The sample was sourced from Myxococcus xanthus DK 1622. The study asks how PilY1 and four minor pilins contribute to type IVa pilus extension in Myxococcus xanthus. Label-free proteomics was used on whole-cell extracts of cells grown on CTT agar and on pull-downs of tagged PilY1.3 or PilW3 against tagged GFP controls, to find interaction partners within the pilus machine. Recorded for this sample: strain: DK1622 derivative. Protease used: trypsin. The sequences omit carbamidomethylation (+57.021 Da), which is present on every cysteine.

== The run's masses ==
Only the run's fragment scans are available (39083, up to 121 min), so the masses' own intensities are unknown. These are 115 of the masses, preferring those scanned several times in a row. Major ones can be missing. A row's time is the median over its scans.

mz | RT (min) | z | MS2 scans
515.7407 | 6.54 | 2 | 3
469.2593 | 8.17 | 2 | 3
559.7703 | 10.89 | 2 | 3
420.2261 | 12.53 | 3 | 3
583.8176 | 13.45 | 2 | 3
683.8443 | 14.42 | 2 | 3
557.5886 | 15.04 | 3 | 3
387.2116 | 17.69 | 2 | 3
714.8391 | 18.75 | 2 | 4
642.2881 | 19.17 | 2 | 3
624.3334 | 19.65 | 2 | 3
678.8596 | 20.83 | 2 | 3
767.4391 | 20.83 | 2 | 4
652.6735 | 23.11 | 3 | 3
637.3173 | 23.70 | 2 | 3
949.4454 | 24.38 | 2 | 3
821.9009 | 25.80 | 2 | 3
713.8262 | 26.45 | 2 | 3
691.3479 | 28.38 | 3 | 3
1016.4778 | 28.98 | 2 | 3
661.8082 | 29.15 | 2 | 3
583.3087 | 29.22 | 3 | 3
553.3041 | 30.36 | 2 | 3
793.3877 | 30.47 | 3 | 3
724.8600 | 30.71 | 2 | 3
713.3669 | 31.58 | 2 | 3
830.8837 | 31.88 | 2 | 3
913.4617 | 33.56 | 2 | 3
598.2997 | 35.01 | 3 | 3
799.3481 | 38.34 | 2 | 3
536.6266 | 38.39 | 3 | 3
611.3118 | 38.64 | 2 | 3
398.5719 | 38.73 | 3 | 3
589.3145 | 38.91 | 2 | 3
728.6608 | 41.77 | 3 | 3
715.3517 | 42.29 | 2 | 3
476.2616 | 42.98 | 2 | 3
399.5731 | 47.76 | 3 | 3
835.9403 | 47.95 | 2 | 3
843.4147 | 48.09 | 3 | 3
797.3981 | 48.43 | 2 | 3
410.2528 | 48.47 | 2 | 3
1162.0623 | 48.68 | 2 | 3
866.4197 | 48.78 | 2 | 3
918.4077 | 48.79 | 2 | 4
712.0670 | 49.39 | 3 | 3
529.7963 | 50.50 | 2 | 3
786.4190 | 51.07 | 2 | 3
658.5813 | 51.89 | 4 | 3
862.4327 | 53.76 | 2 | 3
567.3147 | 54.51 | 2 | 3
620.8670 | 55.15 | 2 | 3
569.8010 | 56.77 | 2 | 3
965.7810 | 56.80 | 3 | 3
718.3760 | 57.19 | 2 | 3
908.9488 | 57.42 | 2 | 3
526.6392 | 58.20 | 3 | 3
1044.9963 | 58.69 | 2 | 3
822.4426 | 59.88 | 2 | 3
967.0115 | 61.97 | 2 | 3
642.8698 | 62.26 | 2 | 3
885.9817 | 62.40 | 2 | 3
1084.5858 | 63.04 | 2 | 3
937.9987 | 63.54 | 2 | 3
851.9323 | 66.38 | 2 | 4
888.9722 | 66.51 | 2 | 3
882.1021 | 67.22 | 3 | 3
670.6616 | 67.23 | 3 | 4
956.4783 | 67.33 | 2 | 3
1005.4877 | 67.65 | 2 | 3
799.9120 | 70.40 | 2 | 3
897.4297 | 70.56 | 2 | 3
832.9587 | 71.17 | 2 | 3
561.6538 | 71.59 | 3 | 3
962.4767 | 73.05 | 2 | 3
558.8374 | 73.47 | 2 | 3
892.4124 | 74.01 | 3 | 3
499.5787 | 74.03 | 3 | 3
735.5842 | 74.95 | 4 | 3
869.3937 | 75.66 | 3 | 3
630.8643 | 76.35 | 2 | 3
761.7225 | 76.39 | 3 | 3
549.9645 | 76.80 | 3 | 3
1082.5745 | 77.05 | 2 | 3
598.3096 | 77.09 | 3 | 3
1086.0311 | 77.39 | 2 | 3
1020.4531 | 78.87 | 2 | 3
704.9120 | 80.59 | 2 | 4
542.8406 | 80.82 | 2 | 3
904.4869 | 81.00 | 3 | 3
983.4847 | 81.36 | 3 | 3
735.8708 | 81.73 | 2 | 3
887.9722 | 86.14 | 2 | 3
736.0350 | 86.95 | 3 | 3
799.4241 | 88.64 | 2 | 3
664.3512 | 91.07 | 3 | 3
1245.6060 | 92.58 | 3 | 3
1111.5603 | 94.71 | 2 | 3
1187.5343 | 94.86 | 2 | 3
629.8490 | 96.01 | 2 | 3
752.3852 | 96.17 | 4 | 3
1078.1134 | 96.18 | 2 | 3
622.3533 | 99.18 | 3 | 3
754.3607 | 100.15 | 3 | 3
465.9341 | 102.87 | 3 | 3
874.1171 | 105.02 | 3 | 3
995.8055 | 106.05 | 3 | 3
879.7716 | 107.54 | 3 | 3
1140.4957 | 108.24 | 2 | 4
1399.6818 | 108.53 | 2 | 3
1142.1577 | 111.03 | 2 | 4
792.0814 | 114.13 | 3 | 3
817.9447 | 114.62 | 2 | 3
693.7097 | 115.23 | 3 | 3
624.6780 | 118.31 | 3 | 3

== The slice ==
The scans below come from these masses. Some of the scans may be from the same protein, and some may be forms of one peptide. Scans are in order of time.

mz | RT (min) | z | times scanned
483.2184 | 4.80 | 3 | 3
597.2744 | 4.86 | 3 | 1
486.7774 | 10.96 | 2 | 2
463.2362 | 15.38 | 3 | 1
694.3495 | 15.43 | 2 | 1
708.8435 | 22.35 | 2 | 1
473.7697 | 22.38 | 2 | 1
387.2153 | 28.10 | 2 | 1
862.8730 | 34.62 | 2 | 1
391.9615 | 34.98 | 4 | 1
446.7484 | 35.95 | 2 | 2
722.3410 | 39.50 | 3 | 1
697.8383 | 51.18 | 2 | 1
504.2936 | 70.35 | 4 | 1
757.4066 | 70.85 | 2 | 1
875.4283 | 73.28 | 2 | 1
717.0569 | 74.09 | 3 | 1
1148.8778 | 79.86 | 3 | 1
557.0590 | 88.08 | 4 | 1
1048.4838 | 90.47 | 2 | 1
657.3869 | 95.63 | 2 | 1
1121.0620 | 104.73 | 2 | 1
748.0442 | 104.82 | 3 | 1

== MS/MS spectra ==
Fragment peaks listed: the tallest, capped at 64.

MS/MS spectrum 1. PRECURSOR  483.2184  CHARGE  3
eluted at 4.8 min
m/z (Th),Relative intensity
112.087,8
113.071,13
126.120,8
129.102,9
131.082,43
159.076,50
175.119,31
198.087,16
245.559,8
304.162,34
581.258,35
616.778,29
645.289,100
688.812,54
Peak assignments:
175.119	y1
304.162	y2
581.258	y9++
616.778	y10++
645.289	y11++
688.812	y12++
159.076	b2
198.087	b3-H2O
131.082	a2
112.087	imm(R-NH3)
ID: ASGAAERDEQEER
Reliability: almost certain
Protein: Small ribosomal subunit protein uS2 (rpsB, Q1D1H9)

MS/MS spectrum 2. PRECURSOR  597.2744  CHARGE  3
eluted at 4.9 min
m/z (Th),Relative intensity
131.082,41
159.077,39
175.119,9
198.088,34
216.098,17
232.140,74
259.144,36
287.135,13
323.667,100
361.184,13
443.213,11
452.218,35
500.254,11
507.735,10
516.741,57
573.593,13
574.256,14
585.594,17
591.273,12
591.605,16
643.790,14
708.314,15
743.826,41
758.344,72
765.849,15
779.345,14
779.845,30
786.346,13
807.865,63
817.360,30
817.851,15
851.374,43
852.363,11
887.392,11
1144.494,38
Peak assignments:
175.119	y1
232.140	y2
361.184	y3
259.144	y4++
323.667	y5++
452.218	y7++
516.741	y8++
574.256	y9++
573.593	y15+++
159.077	b2
216.098	b3
287.135	b4
758.344	b8
887.392	b9
1144.494	b11
779.845	b14++
500.254	y4-NH3
443.213	y7-H2O++
507.735	y8-H2O++
643.790	y10-NH3++
708.314	y11-NH3++
743.826	y12-NH3++
779.345	y13-NH3++
807.865	y14-NH3++
851.374	y15-NH3++
198.088	b3-H2O
131.082	a2
591.273	parent-H2O+++
591.605	parent-NH3+++
ID: ASGAAERDEQEEREGR
Reliability: almost certain
Protein: Small ribosomal subunit protein uS2 (rpsB, Q1D1H9)

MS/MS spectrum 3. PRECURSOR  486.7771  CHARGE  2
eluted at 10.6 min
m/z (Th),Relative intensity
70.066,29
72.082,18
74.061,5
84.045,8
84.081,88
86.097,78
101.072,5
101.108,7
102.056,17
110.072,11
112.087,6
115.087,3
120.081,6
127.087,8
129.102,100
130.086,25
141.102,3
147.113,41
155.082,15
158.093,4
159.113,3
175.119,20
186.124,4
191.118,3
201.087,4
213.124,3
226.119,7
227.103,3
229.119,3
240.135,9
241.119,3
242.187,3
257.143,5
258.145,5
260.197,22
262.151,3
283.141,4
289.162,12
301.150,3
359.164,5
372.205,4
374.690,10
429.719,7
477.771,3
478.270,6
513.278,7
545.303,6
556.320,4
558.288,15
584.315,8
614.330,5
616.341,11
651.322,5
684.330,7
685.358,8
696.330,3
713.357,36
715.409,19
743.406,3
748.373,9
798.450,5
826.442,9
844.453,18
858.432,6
Peak assignments:
175.119	y1
545.303	y4
616.341	y5
715.409	y6
844.453	y7
258.145	b2
158.093	y1-NH3
826.442	y7-H2O
240.135	b2-H2O
241.119	b2-NH3
101.108	a1
477.771	parent-H2O++
72.082	imm(V)
84.045	imm(E-H2O)
84.081	imm(K-NH3)
86.097	imm(L/I)
101.072	imm(Q)
102.056	imm(E)
112.087	imm(R-NH3)
ID: KEVAQLER
Reliability: almost certain
Protein: Small ribosomal subunit protein uS2 (rpsB, Q1D1H9)

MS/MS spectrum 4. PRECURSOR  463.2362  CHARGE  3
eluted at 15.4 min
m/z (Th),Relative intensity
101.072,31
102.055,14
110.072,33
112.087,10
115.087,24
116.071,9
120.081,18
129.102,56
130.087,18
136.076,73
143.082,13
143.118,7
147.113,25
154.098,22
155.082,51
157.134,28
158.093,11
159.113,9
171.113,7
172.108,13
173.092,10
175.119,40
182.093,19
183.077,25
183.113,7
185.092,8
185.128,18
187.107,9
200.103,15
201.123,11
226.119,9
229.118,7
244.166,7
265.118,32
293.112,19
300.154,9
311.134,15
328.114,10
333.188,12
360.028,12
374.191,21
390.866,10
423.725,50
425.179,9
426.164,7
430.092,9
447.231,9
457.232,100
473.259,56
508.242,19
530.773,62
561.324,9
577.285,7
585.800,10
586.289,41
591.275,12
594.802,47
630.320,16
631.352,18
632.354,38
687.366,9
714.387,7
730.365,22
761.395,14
Peak assignments:
175.119	y1
333.188	y3
591.275	y5
374.191	y6++
423.725	y7++
473.259	y8++
530.773	y9++
594.802	y10++
630.320	y11++
200.103	b2
158.093	y1-NH3
585.800	y10-H2O++
586.289	y10-NH3++
182.093	b2-H2O
183.077	b2-NH3
311.134	b3-NH3
425.179	b4-H2O
426.164	b4-NH3
101.072	a1
172.108	a2
457.232	parent-H2O+++
102.055	imm(E)
112.087	imm(R-NH3)
ID: QAQDVVREEASR
Reliability: almost certain
Protein: Small ribosomal subunit protein uS2 (rpsB, Q1D1H9)

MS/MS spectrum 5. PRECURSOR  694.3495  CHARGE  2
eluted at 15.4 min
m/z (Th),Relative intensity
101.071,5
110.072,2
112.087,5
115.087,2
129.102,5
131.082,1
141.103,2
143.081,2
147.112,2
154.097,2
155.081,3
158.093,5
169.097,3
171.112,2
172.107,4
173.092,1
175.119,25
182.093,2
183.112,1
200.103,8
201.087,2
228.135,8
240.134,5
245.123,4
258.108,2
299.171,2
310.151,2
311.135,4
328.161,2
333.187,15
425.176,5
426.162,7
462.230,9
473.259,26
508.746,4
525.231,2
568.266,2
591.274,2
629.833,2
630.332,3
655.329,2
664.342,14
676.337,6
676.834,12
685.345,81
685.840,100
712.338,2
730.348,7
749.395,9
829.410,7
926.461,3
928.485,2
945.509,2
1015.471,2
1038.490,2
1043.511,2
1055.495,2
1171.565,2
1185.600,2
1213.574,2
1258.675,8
The same neutral mass as scan 4, at another charge and at about the same time. The peaks in common include that scan's b2, y1, y3, y5 and y8++.
Peak assignments:
175.119	y1
333.187	y3
462.230	y4
591.274	y5
945.509	y8
473.259	y8++
200.103	b2
328.161	b3
926.461	b8
1213.574	b11
158.093	y1-NH3
245.123	y2-NH3
730.348	y6-NH3
829.410	y7-NH3
928.485	y8-NH3
1043.511	y9-NH3
1171.565	y10-NH3
182.093	b2-H2O
310.151	b3-H2O
311.135	b3-NH3
425.176	b4-H2O
426.162	b4-NH3
525.231	b5-NH3
1038.490	b9-NH3
101.071	a1
172.107	a2
685.345	parent-H2O++
685.840	parent-NH3++
173.092	int. EA-CO
201.087	int. EA
112.087	imm(R-NH3)
ID: QAQDVVREEASR
Reliability: almost certain
Protein: Small ribosomal subunit protein uS2 (rpsB, Q1D1H9)

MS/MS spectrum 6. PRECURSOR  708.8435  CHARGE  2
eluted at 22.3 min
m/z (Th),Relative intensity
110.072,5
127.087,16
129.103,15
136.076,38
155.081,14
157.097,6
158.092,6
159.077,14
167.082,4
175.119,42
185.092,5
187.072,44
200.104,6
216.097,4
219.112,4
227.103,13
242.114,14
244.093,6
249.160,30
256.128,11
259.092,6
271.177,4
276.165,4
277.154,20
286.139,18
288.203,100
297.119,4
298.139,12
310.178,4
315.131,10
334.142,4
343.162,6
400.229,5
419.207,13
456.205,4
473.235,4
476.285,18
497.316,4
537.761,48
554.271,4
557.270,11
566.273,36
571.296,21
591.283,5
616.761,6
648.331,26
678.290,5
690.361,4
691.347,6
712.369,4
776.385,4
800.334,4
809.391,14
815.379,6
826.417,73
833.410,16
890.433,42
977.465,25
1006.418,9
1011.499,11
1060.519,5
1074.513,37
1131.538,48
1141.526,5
Peak assignments:
175.119	y1
276.165	y2
476.285	y4
648.331	y6
776.385	y7
833.410	y8
890.433	y9
977.465	y10
1074.513	y11
537.761	y11++
1131.538	y12
566.273	y12++
187.072	b2
286.139	b3
343.162	b4
158.092	y1-NH3
557.270	y12-H2O++
159.077	a2
127.087	int. GP-CO
129.103	int. VG-CO
155.081	int. GP
157.097	int. VG
167.082	int. PS-H2O
185.092	int. PS
242.114	int. GPS
ID: DAVGPSGGQGDSLTR
Reliability: highly likely
Protein: Uncharacterized protein (MXAN_1365, Q1DCK1)

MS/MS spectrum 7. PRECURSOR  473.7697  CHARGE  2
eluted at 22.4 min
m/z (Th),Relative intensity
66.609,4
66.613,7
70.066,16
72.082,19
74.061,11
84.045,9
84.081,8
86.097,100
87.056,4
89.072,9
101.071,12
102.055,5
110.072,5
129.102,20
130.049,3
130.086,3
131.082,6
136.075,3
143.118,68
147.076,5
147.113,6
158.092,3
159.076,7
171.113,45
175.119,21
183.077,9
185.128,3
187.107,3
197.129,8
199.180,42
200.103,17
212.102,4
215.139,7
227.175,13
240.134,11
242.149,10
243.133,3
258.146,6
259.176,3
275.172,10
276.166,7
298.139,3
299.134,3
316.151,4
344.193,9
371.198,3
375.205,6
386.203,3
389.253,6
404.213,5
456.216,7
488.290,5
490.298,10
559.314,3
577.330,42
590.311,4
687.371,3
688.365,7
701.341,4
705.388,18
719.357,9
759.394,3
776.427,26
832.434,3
Peak assignments:
175.119	y1
276.166	y2
389.253	y3
490.298	y4
577.330	y5
705.388	y6
776.427	y7
171.113	b2
242.149	b3
158.092	y1-NH3
559.314	y5-H2O
687.371	y6-H2O
688.365	y6-NH3
344.193	y6-H2O++
759.394	y7-NH3
143.118	a2
185.128	int. LA
197.129	int. TL-H2O
200.103	int. AQ
215.139	int. TL
74.061	imm(T)
84.045	imm(Q-NH3)
86.097	imm(L/I)
101.071	imm(Q)
ID: GLAQSTLTR
Reliability: almost certain
Protein: Uncharacterized protein (MXAN_1365, Q1DCK1)

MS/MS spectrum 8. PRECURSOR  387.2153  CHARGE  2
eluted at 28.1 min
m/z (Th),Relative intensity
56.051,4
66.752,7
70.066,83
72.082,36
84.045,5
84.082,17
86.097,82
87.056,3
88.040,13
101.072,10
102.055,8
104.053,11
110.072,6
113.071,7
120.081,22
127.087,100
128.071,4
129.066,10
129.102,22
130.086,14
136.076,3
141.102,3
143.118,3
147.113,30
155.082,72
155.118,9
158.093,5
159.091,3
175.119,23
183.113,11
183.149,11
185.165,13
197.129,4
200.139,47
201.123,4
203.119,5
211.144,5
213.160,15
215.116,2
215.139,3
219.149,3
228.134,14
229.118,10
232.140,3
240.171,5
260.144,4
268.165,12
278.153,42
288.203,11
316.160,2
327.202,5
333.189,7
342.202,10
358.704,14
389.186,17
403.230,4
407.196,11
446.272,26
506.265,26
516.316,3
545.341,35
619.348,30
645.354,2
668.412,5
Peak assignments:
147.113	y1
278.153	y2
407.196	y3
506.265	y4
619.348	y5
358.704	y6++
155.082	b2
268.165	b3
129.102	y1-H2O
130.086	y1-NH3
260.144	y2-H2O
389.186	y3-H2O
127.087	a2
240.171	a3
183.149	int. PL-CO
185.165	int. LV-CO
201.123	int. VE-CO
211.144	int. PL
213.160	int. LV
229.118	int. VE
342.202	int. LVE
70.066	imm(P)
72.082	imm(V)
84.045	imm(E-H2O)
84.082	imm(K-NH3)
86.097	imm(L/I)
102.055	imm(E)
104.053	imm(M)
ID: GPLVEMK
Reliability: almost certain
Protein: Small ribosomal subunit protein uS2 (rpsB, Q1D1H9)
Looks chimeric with: NLVLTGR [z=2] - y1 175.119, b2 228.134, y2 232.140, b3 327.202, y3 333.189, y4 446.272, y5 545.341

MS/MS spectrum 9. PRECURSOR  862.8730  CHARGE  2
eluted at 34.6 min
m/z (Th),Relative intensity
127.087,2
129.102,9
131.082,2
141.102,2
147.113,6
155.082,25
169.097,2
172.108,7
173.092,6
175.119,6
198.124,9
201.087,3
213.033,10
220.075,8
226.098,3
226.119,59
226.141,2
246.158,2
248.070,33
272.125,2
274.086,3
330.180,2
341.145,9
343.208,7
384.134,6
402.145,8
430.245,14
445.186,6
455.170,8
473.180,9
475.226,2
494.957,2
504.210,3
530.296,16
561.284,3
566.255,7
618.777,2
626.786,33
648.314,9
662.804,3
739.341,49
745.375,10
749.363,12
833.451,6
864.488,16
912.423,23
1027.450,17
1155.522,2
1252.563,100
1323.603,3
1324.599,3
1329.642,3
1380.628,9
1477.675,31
Peak assignments:
175.119	y1
246.158	y2
343.208	y3
430.245	y4
561.284	y5
648.314	y6
749.363	y7
912.423	y8
1027.450	y9
1155.522	y10
1252.563	y11
626.786	y11++
1323.603	y12
1380.628	y13
1477.675	y14
739.341	y14++
248.070	b2
402.145	b4
473.180	b5
384.134	b4-H2O
455.170	b5-H2O
220.075	a2
445.186	a5
127.087	int. PG-CO
141.102	int. AP-CO
155.082	int. PG
169.097	int. AP
198.124	int. PQ-CO
226.119	int. PQ
341.145	int. PQD
504.210	int. PQDY
566.255	int. PGAPQD
1324.599	y12 13C
ID: SCPGAPQDYTSMSPAR
Reliability: almost certain
Protein: Uncharacterized protein (MXAN_1365, Q1DCK1)

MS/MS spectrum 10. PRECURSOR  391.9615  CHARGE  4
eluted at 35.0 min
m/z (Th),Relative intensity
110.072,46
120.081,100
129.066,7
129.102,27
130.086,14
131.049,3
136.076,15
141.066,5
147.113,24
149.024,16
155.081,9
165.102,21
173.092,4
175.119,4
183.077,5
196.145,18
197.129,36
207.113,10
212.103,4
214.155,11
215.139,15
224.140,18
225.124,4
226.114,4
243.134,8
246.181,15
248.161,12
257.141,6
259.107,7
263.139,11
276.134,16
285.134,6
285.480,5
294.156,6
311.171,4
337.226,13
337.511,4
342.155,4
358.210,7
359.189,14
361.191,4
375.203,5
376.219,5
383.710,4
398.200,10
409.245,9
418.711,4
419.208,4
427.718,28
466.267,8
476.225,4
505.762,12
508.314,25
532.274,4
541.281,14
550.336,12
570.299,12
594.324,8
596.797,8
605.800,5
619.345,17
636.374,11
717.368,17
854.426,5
Peak assignments:
147.113	y1
248.161	y2
376.219	y3
257.141	y4++
570.299	y5
717.368	y6
359.189	y6++
854.426	y7
427.718	y7++
285.480	y7+++
505.762	y9++
337.511	y9+++
541.281	y10++
361.191	y10+++
605.800	y11++
129.102	y1-H2O
130.086	y1-NH3
358.210	y3-H2O
418.711	y7-H2O++
419.208	y7-NH3++
532.274	y10-H2O++
596.797	y11-H2O++
224.140	b2-H2O
225.124	b2-NH3
337.226	b3-H2O
466.267	b4-H2O
594.324	b6-H2O
214.155	a2
129.066	int. AG
215.139	int. LE-CO
243.134	int. LE
285.134	int. HF
294.156	int. GVH
342.155	int. HFG
110.072	imm(H)
120.081	imm(F)
ID: QLLEAGVHFGHQTK
Reliability: almost certain
Protein: Small ribosomal subunit protein uS2 (rpsB, Q1D1H9)

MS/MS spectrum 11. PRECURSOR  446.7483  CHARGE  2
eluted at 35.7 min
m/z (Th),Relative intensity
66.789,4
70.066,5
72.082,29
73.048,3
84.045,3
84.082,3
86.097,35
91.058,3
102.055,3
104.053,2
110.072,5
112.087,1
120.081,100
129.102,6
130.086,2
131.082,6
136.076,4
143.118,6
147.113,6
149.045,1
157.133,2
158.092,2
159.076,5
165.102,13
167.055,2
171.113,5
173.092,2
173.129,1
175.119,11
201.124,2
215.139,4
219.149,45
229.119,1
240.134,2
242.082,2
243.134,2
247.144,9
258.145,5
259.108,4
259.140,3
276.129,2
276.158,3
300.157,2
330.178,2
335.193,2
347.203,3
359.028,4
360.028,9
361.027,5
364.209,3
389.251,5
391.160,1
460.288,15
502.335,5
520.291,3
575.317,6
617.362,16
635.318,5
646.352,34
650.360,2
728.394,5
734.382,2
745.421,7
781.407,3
Peak assignments:
175.119	y1
347.203	y3
460.288	y4
575.317	y5
646.352	y6
745.421	y7
247.144	b2
158.092	y1-NH3
330.178	y3-NH3
728.394	y7-NH3
364.209	y7-H2O++
219.149	a2
143.118	int. VA-CO
171.113	int. VA
173.092	int. TA
201.124	int. DI-CO
215.139	int. IT
229.119	int. DI
300.157	int. ADI
72.082	imm(V)
86.097	imm(L/I)
112.087	imm(R-NH3)
120.081	imm(F)
ID: FVADITAR
Reliability: highly likely
Protein: Small ribosomal subunit protein uS2 (rpsB, Q1D1H9)
Looks chimeric with: FQDIITR [z=2] - y3 389.251, b3 391.160, y4 502.335, y5 617.362

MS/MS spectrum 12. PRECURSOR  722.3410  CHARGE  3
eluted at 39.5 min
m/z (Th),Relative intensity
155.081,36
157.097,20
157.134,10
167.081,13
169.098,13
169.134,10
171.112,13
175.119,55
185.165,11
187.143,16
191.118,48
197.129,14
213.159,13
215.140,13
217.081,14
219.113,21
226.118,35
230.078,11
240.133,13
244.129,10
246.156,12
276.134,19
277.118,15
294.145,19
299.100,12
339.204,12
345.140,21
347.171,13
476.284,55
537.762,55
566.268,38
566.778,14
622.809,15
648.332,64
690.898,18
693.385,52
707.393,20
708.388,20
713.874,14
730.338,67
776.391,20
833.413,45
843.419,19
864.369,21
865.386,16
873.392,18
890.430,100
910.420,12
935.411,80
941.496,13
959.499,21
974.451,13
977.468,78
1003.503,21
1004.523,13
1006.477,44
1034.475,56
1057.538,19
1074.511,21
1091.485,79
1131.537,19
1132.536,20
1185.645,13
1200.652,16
Against scan 6, this peptide measures about 748.33 Da heavier. Shared peaks include scan 6's y7, y8, y9, y10, y11, y11++, y12 and y12++. Shifted by that mass: that scan's b2 to 935.411 (b8 here), b3 to 1034.475 (b9 here), b4 to 1091.485 (b10 here).
Peak assignments:
175.119	y1
476.284	y4
648.332	y6
776.391	y7
833.413	y8
890.430	y9
977.468	y10
1074.511	y11
537.762	y11++
1131.537	y12
566.268	y12++
219.113	b2
347.171	b3
864.369	b7
935.411	b8
1034.475	b9
1091.485	b10
191.118	a2
1006.477	a9
155.081	int. GP
157.097	int. VG
171.112	int. AV
187.143	int. LT-CO
197.129	int. LT-H2O
215.140	int. LT
276.134	int. FQ
1132.536	y12 13C
ID: AFQMDRDAVGPSGGQGDSLTR
Reliability: almost certain
Protein: Uncharacterized protein (MXAN_1365, Q1DCK1)

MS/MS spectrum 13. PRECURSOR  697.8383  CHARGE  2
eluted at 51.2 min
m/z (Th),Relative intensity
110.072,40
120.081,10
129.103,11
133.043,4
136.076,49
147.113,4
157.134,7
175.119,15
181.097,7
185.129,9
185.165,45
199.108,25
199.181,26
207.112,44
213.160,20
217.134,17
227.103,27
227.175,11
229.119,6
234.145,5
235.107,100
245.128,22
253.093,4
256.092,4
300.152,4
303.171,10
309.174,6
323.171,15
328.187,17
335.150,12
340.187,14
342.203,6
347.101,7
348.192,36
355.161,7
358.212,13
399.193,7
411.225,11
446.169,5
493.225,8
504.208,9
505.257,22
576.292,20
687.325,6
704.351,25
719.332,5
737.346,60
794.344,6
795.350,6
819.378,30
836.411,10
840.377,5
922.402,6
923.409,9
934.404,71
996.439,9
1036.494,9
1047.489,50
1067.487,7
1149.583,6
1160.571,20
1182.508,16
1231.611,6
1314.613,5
Peak assignments:
175.119	y1
335.150	y2
505.257	y4
704.351	y6
934.404	y8
1047.489	y9
1160.571	y10
1231.611	y11
235.107	b2
348.192	b3
687.325	y6-NH3
207.112	a2
157.134	int. AL-CO
185.129	int. AL
199.181	int. LL-CO
227.175	int. LL
229.119	int. LD
342.203	int. LLD
133.043	imm(C(cam))
136.076	imm(Y)
ID: YALLDDQAGICR
Reliability: almost certain
Protein: Uncharacterized protein (MXAN_1365, Q1DCK1)

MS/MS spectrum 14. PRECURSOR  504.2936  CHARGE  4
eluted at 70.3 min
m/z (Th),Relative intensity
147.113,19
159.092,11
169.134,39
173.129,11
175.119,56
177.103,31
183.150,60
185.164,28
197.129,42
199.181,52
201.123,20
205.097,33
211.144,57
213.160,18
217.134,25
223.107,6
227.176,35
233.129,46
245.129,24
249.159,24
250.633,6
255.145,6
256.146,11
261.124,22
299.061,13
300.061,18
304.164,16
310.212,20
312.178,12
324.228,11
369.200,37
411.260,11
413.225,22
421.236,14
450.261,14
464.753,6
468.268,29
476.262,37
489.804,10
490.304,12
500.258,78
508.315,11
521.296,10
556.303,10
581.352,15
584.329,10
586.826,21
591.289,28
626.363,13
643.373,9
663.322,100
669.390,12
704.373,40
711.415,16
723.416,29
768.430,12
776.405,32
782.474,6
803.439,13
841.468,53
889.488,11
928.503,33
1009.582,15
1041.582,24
Peak assignments:
175.119	y1
312.178	y2
413.225	y3
500.258	y4
250.633	y4++
663.322	y5
776.405	y6
889.488	y7
245.129	b2
490.304	b9-H2O++
217.134	a2
310.212	int. PVL
ID: FPVLIKPTTQILYSTHR
Reliability: almost certain
Protein: Conserved domain protein (MXAN_2357, Q1D9U6)
Looks chimeric with: YPPLLSPYLVHGR [z=3] - b2 261.124, y3 369.200, y4 468.268, y5 581.352, b7 768.430, y7 841.468, y8 928.503, y9 1041.582

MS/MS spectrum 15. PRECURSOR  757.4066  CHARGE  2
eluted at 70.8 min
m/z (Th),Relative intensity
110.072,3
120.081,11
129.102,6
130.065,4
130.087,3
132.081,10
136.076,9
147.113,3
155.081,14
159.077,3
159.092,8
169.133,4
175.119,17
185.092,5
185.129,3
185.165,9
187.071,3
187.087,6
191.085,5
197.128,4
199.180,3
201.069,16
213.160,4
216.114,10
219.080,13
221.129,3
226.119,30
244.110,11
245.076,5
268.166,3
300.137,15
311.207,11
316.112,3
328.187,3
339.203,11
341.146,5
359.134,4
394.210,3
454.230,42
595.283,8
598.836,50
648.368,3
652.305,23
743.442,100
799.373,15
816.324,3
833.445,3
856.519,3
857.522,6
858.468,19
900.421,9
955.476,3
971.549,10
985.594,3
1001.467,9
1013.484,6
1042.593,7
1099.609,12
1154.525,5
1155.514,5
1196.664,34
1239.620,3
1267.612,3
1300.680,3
Peak assignments:
175.119	y1
743.442	y7
858.468	y8
971.549	y9
1042.593	y10
1099.609	y11
1196.664	y12
598.836	y12++
648.368	y13++
219.080	b2
201.069	b2-H2O
300.137	b3-H2O
191.085	a2
155.081	int. PG
159.077	int. TG
169.133	int. VP-CO
185.092	int. PS
185.129	int. AL
197.128	int. VP
226.119	int. PGA
339.203	int. PGAL
454.230	int. PGALD
ID: MSVPGALDPSTGLIR
Reliability: almost certain
Protein: Uncharacterized protein (MXAN_1365, Q1DCK1)

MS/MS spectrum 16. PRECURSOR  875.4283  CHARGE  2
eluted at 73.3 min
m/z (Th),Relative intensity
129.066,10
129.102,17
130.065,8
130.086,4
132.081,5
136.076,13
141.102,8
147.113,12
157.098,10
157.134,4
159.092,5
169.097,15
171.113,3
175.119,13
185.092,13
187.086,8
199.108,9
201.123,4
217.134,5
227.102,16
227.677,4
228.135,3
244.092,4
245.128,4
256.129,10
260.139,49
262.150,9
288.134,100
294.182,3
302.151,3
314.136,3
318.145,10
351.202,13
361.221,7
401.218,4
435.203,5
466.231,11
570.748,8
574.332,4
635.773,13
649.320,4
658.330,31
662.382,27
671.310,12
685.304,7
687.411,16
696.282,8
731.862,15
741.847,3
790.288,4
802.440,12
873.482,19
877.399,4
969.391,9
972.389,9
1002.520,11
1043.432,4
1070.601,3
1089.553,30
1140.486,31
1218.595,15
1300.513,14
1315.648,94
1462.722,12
Peak assignments:
175.119	y1
262.150	y2
361.221	y3
574.332	y5
687.411	y6
802.440	y7
873.482	y8
1002.520	y9
1089.553	y10
1218.595	y11
1315.648	y12
658.330	y12++
1462.722	y13
731.862	y13++
288.134	b2
435.203	b3
245.128	y2-NH3
649.320	y12-H2O++
260.139	a2
199.108	int. PE-CO
227.102	int. PE
228.135	int. LN
314.136	int. PES
159.092	imm(W)
ID: TWFPESEADLNVVSR
Reliability: almost certain
Protein: Conserved domain protein (MXAN_2357, Q1D9U6)

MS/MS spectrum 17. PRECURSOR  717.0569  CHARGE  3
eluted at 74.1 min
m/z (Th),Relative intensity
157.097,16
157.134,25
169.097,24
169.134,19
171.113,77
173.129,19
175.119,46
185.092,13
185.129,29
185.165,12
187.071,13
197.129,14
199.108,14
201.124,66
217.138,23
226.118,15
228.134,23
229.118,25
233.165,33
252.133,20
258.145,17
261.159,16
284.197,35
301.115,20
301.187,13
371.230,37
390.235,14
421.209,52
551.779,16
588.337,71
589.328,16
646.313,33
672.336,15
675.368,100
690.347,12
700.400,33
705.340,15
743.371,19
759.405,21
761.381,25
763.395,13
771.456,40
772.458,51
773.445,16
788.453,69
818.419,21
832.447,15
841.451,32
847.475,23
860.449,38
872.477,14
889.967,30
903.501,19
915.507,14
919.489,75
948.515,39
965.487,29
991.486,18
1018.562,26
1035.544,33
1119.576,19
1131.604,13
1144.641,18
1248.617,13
Peak assignments:
390.235	y4
588.337	y6
675.368	y7
788.453	y8
919.489	y9
1018.562	y10
841.451	y17++
889.967	y18++
171.113	b2
284.197	b3
371.230	b4
1131.604	b12
832.447	y17-H2O++
421.209	int. PPPE
ID: AVLSPPPEPATAVMISPTGSVK
Reliability: highly likely
Protein: Uncharacterized protein (MXAN_1365, Q1DCK1)

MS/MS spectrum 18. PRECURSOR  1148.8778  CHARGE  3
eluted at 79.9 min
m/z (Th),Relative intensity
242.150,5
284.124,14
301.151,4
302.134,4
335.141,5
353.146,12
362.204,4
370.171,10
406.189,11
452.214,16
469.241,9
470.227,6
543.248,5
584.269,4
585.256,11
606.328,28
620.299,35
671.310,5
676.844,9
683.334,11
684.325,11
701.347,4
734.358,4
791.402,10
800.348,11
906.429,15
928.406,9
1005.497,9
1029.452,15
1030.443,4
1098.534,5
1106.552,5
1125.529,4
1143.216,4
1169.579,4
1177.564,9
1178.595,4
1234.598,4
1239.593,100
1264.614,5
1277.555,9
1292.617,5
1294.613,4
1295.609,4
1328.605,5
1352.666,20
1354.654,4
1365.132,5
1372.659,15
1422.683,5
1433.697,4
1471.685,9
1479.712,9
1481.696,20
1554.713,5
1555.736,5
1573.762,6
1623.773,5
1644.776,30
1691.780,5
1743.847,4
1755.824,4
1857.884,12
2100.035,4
Peak assignments:
406.189	y3
543.248	y4
671.310	y5
800.348	y6
928.406	y7
1029.452	y8
1239.593	y10
620.299	y10++
1352.666	y11
676.844	y11++
1481.696	y12
1644.776	y13
1743.847	y14
1857.884	y15
1264.614	y21++
1372.659	y23++
1479.712	y25++
301.151	b3
701.347	b7
1555.736	b28++
1125.529	y9-NH3
284.124	b3-NH3
370.171	b4-H2O
469.241	b5-H2O
470.227	b5-NH3
584.269	b6-H2O
585.256	b6-NH3
683.334	b7-H2O
684.325	b7-NH3
1328.605	b13-H2O
1143.216	parent-NH3+++
242.150	int. LQ
302.134	int. SVD
ID: QATSVDVSENSEVLQNVYELPLTQEQHACR
Reliability: highly likely
Protein: Uncharacterized protein (MXAN_1365, Q1DCK1)

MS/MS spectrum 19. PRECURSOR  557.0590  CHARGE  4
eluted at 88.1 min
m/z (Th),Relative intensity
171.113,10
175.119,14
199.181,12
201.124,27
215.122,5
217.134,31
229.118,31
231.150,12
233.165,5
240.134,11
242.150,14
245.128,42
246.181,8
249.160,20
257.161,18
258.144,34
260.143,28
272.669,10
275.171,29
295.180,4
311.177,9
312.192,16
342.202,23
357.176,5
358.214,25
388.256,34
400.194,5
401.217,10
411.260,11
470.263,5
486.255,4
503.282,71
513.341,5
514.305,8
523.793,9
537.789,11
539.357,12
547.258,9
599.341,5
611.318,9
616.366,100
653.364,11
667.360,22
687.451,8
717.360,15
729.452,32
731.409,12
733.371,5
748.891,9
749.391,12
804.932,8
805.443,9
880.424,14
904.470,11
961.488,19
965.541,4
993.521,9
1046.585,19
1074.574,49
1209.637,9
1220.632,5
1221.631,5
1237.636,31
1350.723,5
Peak assignments:
275.171	y2
388.256	y3
503.282	y4
616.366	y5
729.452	y6
731.409	y13++
804.932	y14++
260.143	b2
1220.632	b11
667.360	b12++
748.891	b13++
805.443	b14++
257.161	y2-H2O
258.144	y2-NH3
486.255	b4-H2O
599.341	b5-H2O
342.202	int. IID
357.176	int. DLQ
358.214	int. PFI
400.194	int. GARN[Deamidated]
470.263	int. IDLQ
749.391	b13++ 13C
1221.631	b11 13C
ID: MKPFIFGARN[Deamidated]GIYIIDLQK
Reliability: highly likely
Protein: Small ribosomal subunit protein uS2 (rpsB, Q1D1H9)

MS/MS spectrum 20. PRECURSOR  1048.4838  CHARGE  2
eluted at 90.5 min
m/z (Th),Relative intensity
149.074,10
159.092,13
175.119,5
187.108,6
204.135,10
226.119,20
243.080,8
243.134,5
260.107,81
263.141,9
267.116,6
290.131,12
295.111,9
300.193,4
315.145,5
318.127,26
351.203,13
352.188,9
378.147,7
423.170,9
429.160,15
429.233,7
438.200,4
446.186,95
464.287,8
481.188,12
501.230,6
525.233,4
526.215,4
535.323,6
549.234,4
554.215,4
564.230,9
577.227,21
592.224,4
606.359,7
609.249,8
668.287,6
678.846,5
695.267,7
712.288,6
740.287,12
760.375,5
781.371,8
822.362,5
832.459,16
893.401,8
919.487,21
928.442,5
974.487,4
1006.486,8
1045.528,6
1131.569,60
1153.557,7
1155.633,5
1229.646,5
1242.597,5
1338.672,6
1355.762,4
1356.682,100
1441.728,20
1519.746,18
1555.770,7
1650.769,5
Peak assignments:
204.135	y2
351.203	y3
464.287	y4
535.323	y5
606.359	y6
832.459	y8
919.487	y9
1131.569	y11
1356.682	y13
678.846	y13++
1519.746	y14
760.375	y14++
1650.769	y15
260.107	b2
446.186	b3
577.227	b4
740.287	b5
187.108	y2-NH3
1242.597	y12-NH3
1338.672	y13-H2O
243.080	b2-NH3
429.160	b3-NH3
549.234	a4
226.119	int. PQ
267.116	int. MY-CO
290.131	int. WM-CO
295.111	int. MY
315.145	int. QW
318.127	int. WM
438.200	int. PQPD
481.188	int. WMY
525.233	int. PQPDS
526.215	int. PDSPE
609.249	int. QWMY
159.092	imm(W)
ID: MQWMYPQPDSPEAALFGK
Reliability: almost certain
Protein: Uncharacterized protein (MXAN_1365, Q1DCK1)

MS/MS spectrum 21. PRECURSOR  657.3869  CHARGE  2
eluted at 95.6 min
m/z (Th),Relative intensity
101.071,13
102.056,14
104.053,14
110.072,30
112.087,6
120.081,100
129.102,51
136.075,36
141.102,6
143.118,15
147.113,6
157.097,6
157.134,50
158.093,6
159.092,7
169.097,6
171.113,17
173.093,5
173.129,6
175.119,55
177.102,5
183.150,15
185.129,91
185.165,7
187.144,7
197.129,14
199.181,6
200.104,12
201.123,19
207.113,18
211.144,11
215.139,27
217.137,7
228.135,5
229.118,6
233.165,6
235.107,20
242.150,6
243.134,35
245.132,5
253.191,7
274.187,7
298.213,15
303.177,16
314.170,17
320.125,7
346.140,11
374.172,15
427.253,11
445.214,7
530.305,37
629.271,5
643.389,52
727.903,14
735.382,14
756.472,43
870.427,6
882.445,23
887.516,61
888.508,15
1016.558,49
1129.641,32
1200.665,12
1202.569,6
Peak assignments:
175.119	y1
303.177	y2
530.305	y4
643.389	y5
756.472	y6
887.516	y7
1016.558	y8
1129.641	y9
185.129	b2
298.213	b3
427.253	b4
158.093	y1-NH3
157.134	a2
215.139	int. LE-CO
217.137	int. ML-CO
228.135	int. LN
242.150	int. LQ
243.134	int. LE
245.132	int. ML
314.170	int. ALE
374.172	int. LEM
445.214	int. ALEM
101.071	imm(Q)
102.056	imm(E)
104.053	imm(M)
112.087	imm(R-NH3)
ID: IALEMLLNLQR
Reliability: almost certain
Protein: Conserved domain protein (MXAN_2357, Q1D9U6)

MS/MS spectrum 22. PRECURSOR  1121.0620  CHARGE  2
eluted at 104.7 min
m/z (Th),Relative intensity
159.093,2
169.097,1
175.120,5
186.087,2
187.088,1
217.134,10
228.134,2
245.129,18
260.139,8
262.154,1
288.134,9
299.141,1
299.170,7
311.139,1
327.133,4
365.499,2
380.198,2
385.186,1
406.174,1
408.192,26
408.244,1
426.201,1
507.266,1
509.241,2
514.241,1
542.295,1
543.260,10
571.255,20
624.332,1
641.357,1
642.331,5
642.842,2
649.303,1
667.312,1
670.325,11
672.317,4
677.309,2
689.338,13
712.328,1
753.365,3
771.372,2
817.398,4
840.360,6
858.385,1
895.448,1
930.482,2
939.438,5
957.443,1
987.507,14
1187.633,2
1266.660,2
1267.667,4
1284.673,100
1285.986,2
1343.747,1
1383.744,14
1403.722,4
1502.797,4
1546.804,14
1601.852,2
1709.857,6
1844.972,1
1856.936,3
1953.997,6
Peak assignments:
175.120	y1
689.338	y7
817.398	y8
930.482	y9
987.507	y10
1187.633	y12
1284.673	y13
642.842	y13++
1383.744	y14
1546.804	y15
1709.857	y16
1856.936	y17
1953.997	y18
288.134	b2
385.186	b3
858.385	b6
957.443	b7
672.317	y7-NH3
542.295	y11-NH3++
1266.660	y13-H2O
1267.667	y13-NH3
514.241	b4-H2O
677.309	b5-H2O
840.360	b6-H2O
939.438	b7-H2O
260.139	a2
217.134	int. PF-CO
245.129	int. PF
299.141	int. YY-CO
299.170	int. GIQ
311.139	int. FY
327.133	int. YY
408.192	int. PFY
426.201	int. YYV
571.255	int. PFYY
670.325	int. PFYYV
159.093	imm(W)
ID: TWPFYYVPSIGIQPGTGAMR
Reliability: almost certain
Protein: Uncharacterized protein (MXAN_1365, Q1DCK1)

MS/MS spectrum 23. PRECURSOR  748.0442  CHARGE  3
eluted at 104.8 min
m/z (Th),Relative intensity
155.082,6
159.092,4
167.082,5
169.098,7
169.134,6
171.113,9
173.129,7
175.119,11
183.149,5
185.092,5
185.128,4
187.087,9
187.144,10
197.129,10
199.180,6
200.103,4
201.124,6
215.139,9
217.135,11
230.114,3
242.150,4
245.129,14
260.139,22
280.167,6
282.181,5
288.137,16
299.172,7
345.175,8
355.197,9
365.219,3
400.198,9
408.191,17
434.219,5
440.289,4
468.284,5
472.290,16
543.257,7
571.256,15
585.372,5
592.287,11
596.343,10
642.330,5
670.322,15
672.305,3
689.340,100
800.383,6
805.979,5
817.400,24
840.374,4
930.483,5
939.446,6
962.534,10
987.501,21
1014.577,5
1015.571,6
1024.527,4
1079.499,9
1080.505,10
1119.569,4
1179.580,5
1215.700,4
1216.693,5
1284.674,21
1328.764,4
Peak assignments:
175.119	y1
434.219	y4
592.287	y6
689.340	y7
345.175	y7++
817.400	y8
930.483	y9
987.501	y10
1284.674	y13
288.137	b2
400.198	y8-H2O++
840.374	b6-H2O
939.446	b7-H2O
260.139	a2
155.082	int. PG
167.082	int. PS-H2O
169.134	int. VP-CO
171.113	int. IG
173.129	int. SI-CO
185.092	int. PS
197.129	int. VP
201.124	int. SI
217.135	int. PF-CO
230.114	int. TGA
242.150	int. IQ
245.129	int. PF
299.172	int. GIQ
355.197	int. PSIG
408.191	int. PFY
468.284	int. PSIGI
571.256	int. PFYY
596.343	int. PSIGIQ
670.322	int. PFYYV
159.092	imm(W)
ID: TWPFYYVPSIGIQPGTGAMR via the M+1 peak
Reliability: highly likely
Protein: Uncharacterized protein (MXAN_1365, Q1DCK1)

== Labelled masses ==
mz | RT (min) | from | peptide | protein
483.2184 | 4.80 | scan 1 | ASGAAERDEQEER | rpsB
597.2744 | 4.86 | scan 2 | ASGAAERDEQEEREGR | rpsB
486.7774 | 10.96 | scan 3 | KEVAQLER | rpsB
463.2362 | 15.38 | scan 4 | QAQDVVREEASR | rpsB
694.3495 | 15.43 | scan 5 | QAQDVVREEASR | rpsB
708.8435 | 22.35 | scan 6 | DAVGPSGGQGDSLTR | Uncharacterized protein (Q1DCK1)
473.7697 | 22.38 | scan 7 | GLAQSTLTR | Uncharacterized protein (Q1DCK1)
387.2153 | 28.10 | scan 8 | GPLVEMK | rpsB
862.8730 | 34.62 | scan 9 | SCPGAPQDYTSMSPAR | Uncharacterized protein (Q1DCK1)
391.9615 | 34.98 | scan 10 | QLLEAGVHFGHQTK | rpsB
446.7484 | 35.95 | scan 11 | FVADITAR | rpsB
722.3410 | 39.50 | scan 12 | AFQMDRDAVGPSGGQGDSLTR | Uncharacterized protein (Q1DCK1)
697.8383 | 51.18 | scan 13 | YALLDDQAGICR | Uncharacterized protein (Q1DCK1)
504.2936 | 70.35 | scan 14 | FPVLIKPTTQILYSTHR | Conserved domain protein (Q1D9U6)
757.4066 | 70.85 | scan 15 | MSVPGALDPSTGLIR | Uncharacterized protein (Q1DCK1)
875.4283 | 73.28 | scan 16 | TWFPESEADLNVVSR | Conserved domain protein (Q1D9U6)
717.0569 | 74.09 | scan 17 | AVLSPPPEPATAVMISPTGSVK | Uncharacterized protein (Q1DCK1)
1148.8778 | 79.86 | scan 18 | QATSVDVSENSEVLQNVYELPLTQEQHACR | Uncharacterized protein (Q1DCK1)
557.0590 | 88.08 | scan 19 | MKPFIFGARN[Deamidated]GIYIIDLQK | rpsB
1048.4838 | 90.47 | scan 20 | MQWMYPQPDSPEAALFGK | Uncharacterized protein (Q1DCK1)
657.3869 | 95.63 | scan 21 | IALEMLLNLQR | Conserved domain protein (Q1D9U6)
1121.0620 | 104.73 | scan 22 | TWPFYYVPSIGIQPGTGAMR | Uncharacterized protein (Q1DCK1)
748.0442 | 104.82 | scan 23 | TWPFYYVPSIGIQPGTGAMR via the M+1 peak | Uncharacterized protein (Q1DCK1)

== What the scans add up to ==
- Scans 1, 2, 3, 4, 5, 8, 10, 11 and 19: 8 peptides of Small ribosomal subunit protein uS2 (rpsB, Q1D1H9). These scans cover residues 11-24, 30-48, 59-66, 78-89, 135-142, 233-248 and 283-289 of its 312 residues.
- Scans 6, 7, 9, 12, 13, 15, 17, 18, 20, 22 and 23: 10 peptides of Uncharacterized protein (MXAN_1365, Q1DCK1). These scans cover residues 915-932, 1067-1081, 1088-1128, 1137-1148, 1187-1195, 1222-1237, 1423-1444 and 1456-1485 of its 1494 residues.
- Scans 14, 16 and 21: 3 peptides of Conserved domain protein (MXAN_2357, Q1D9U6). These scans cover residues 144-158, 162-178 and 359-369 of its 432 residues.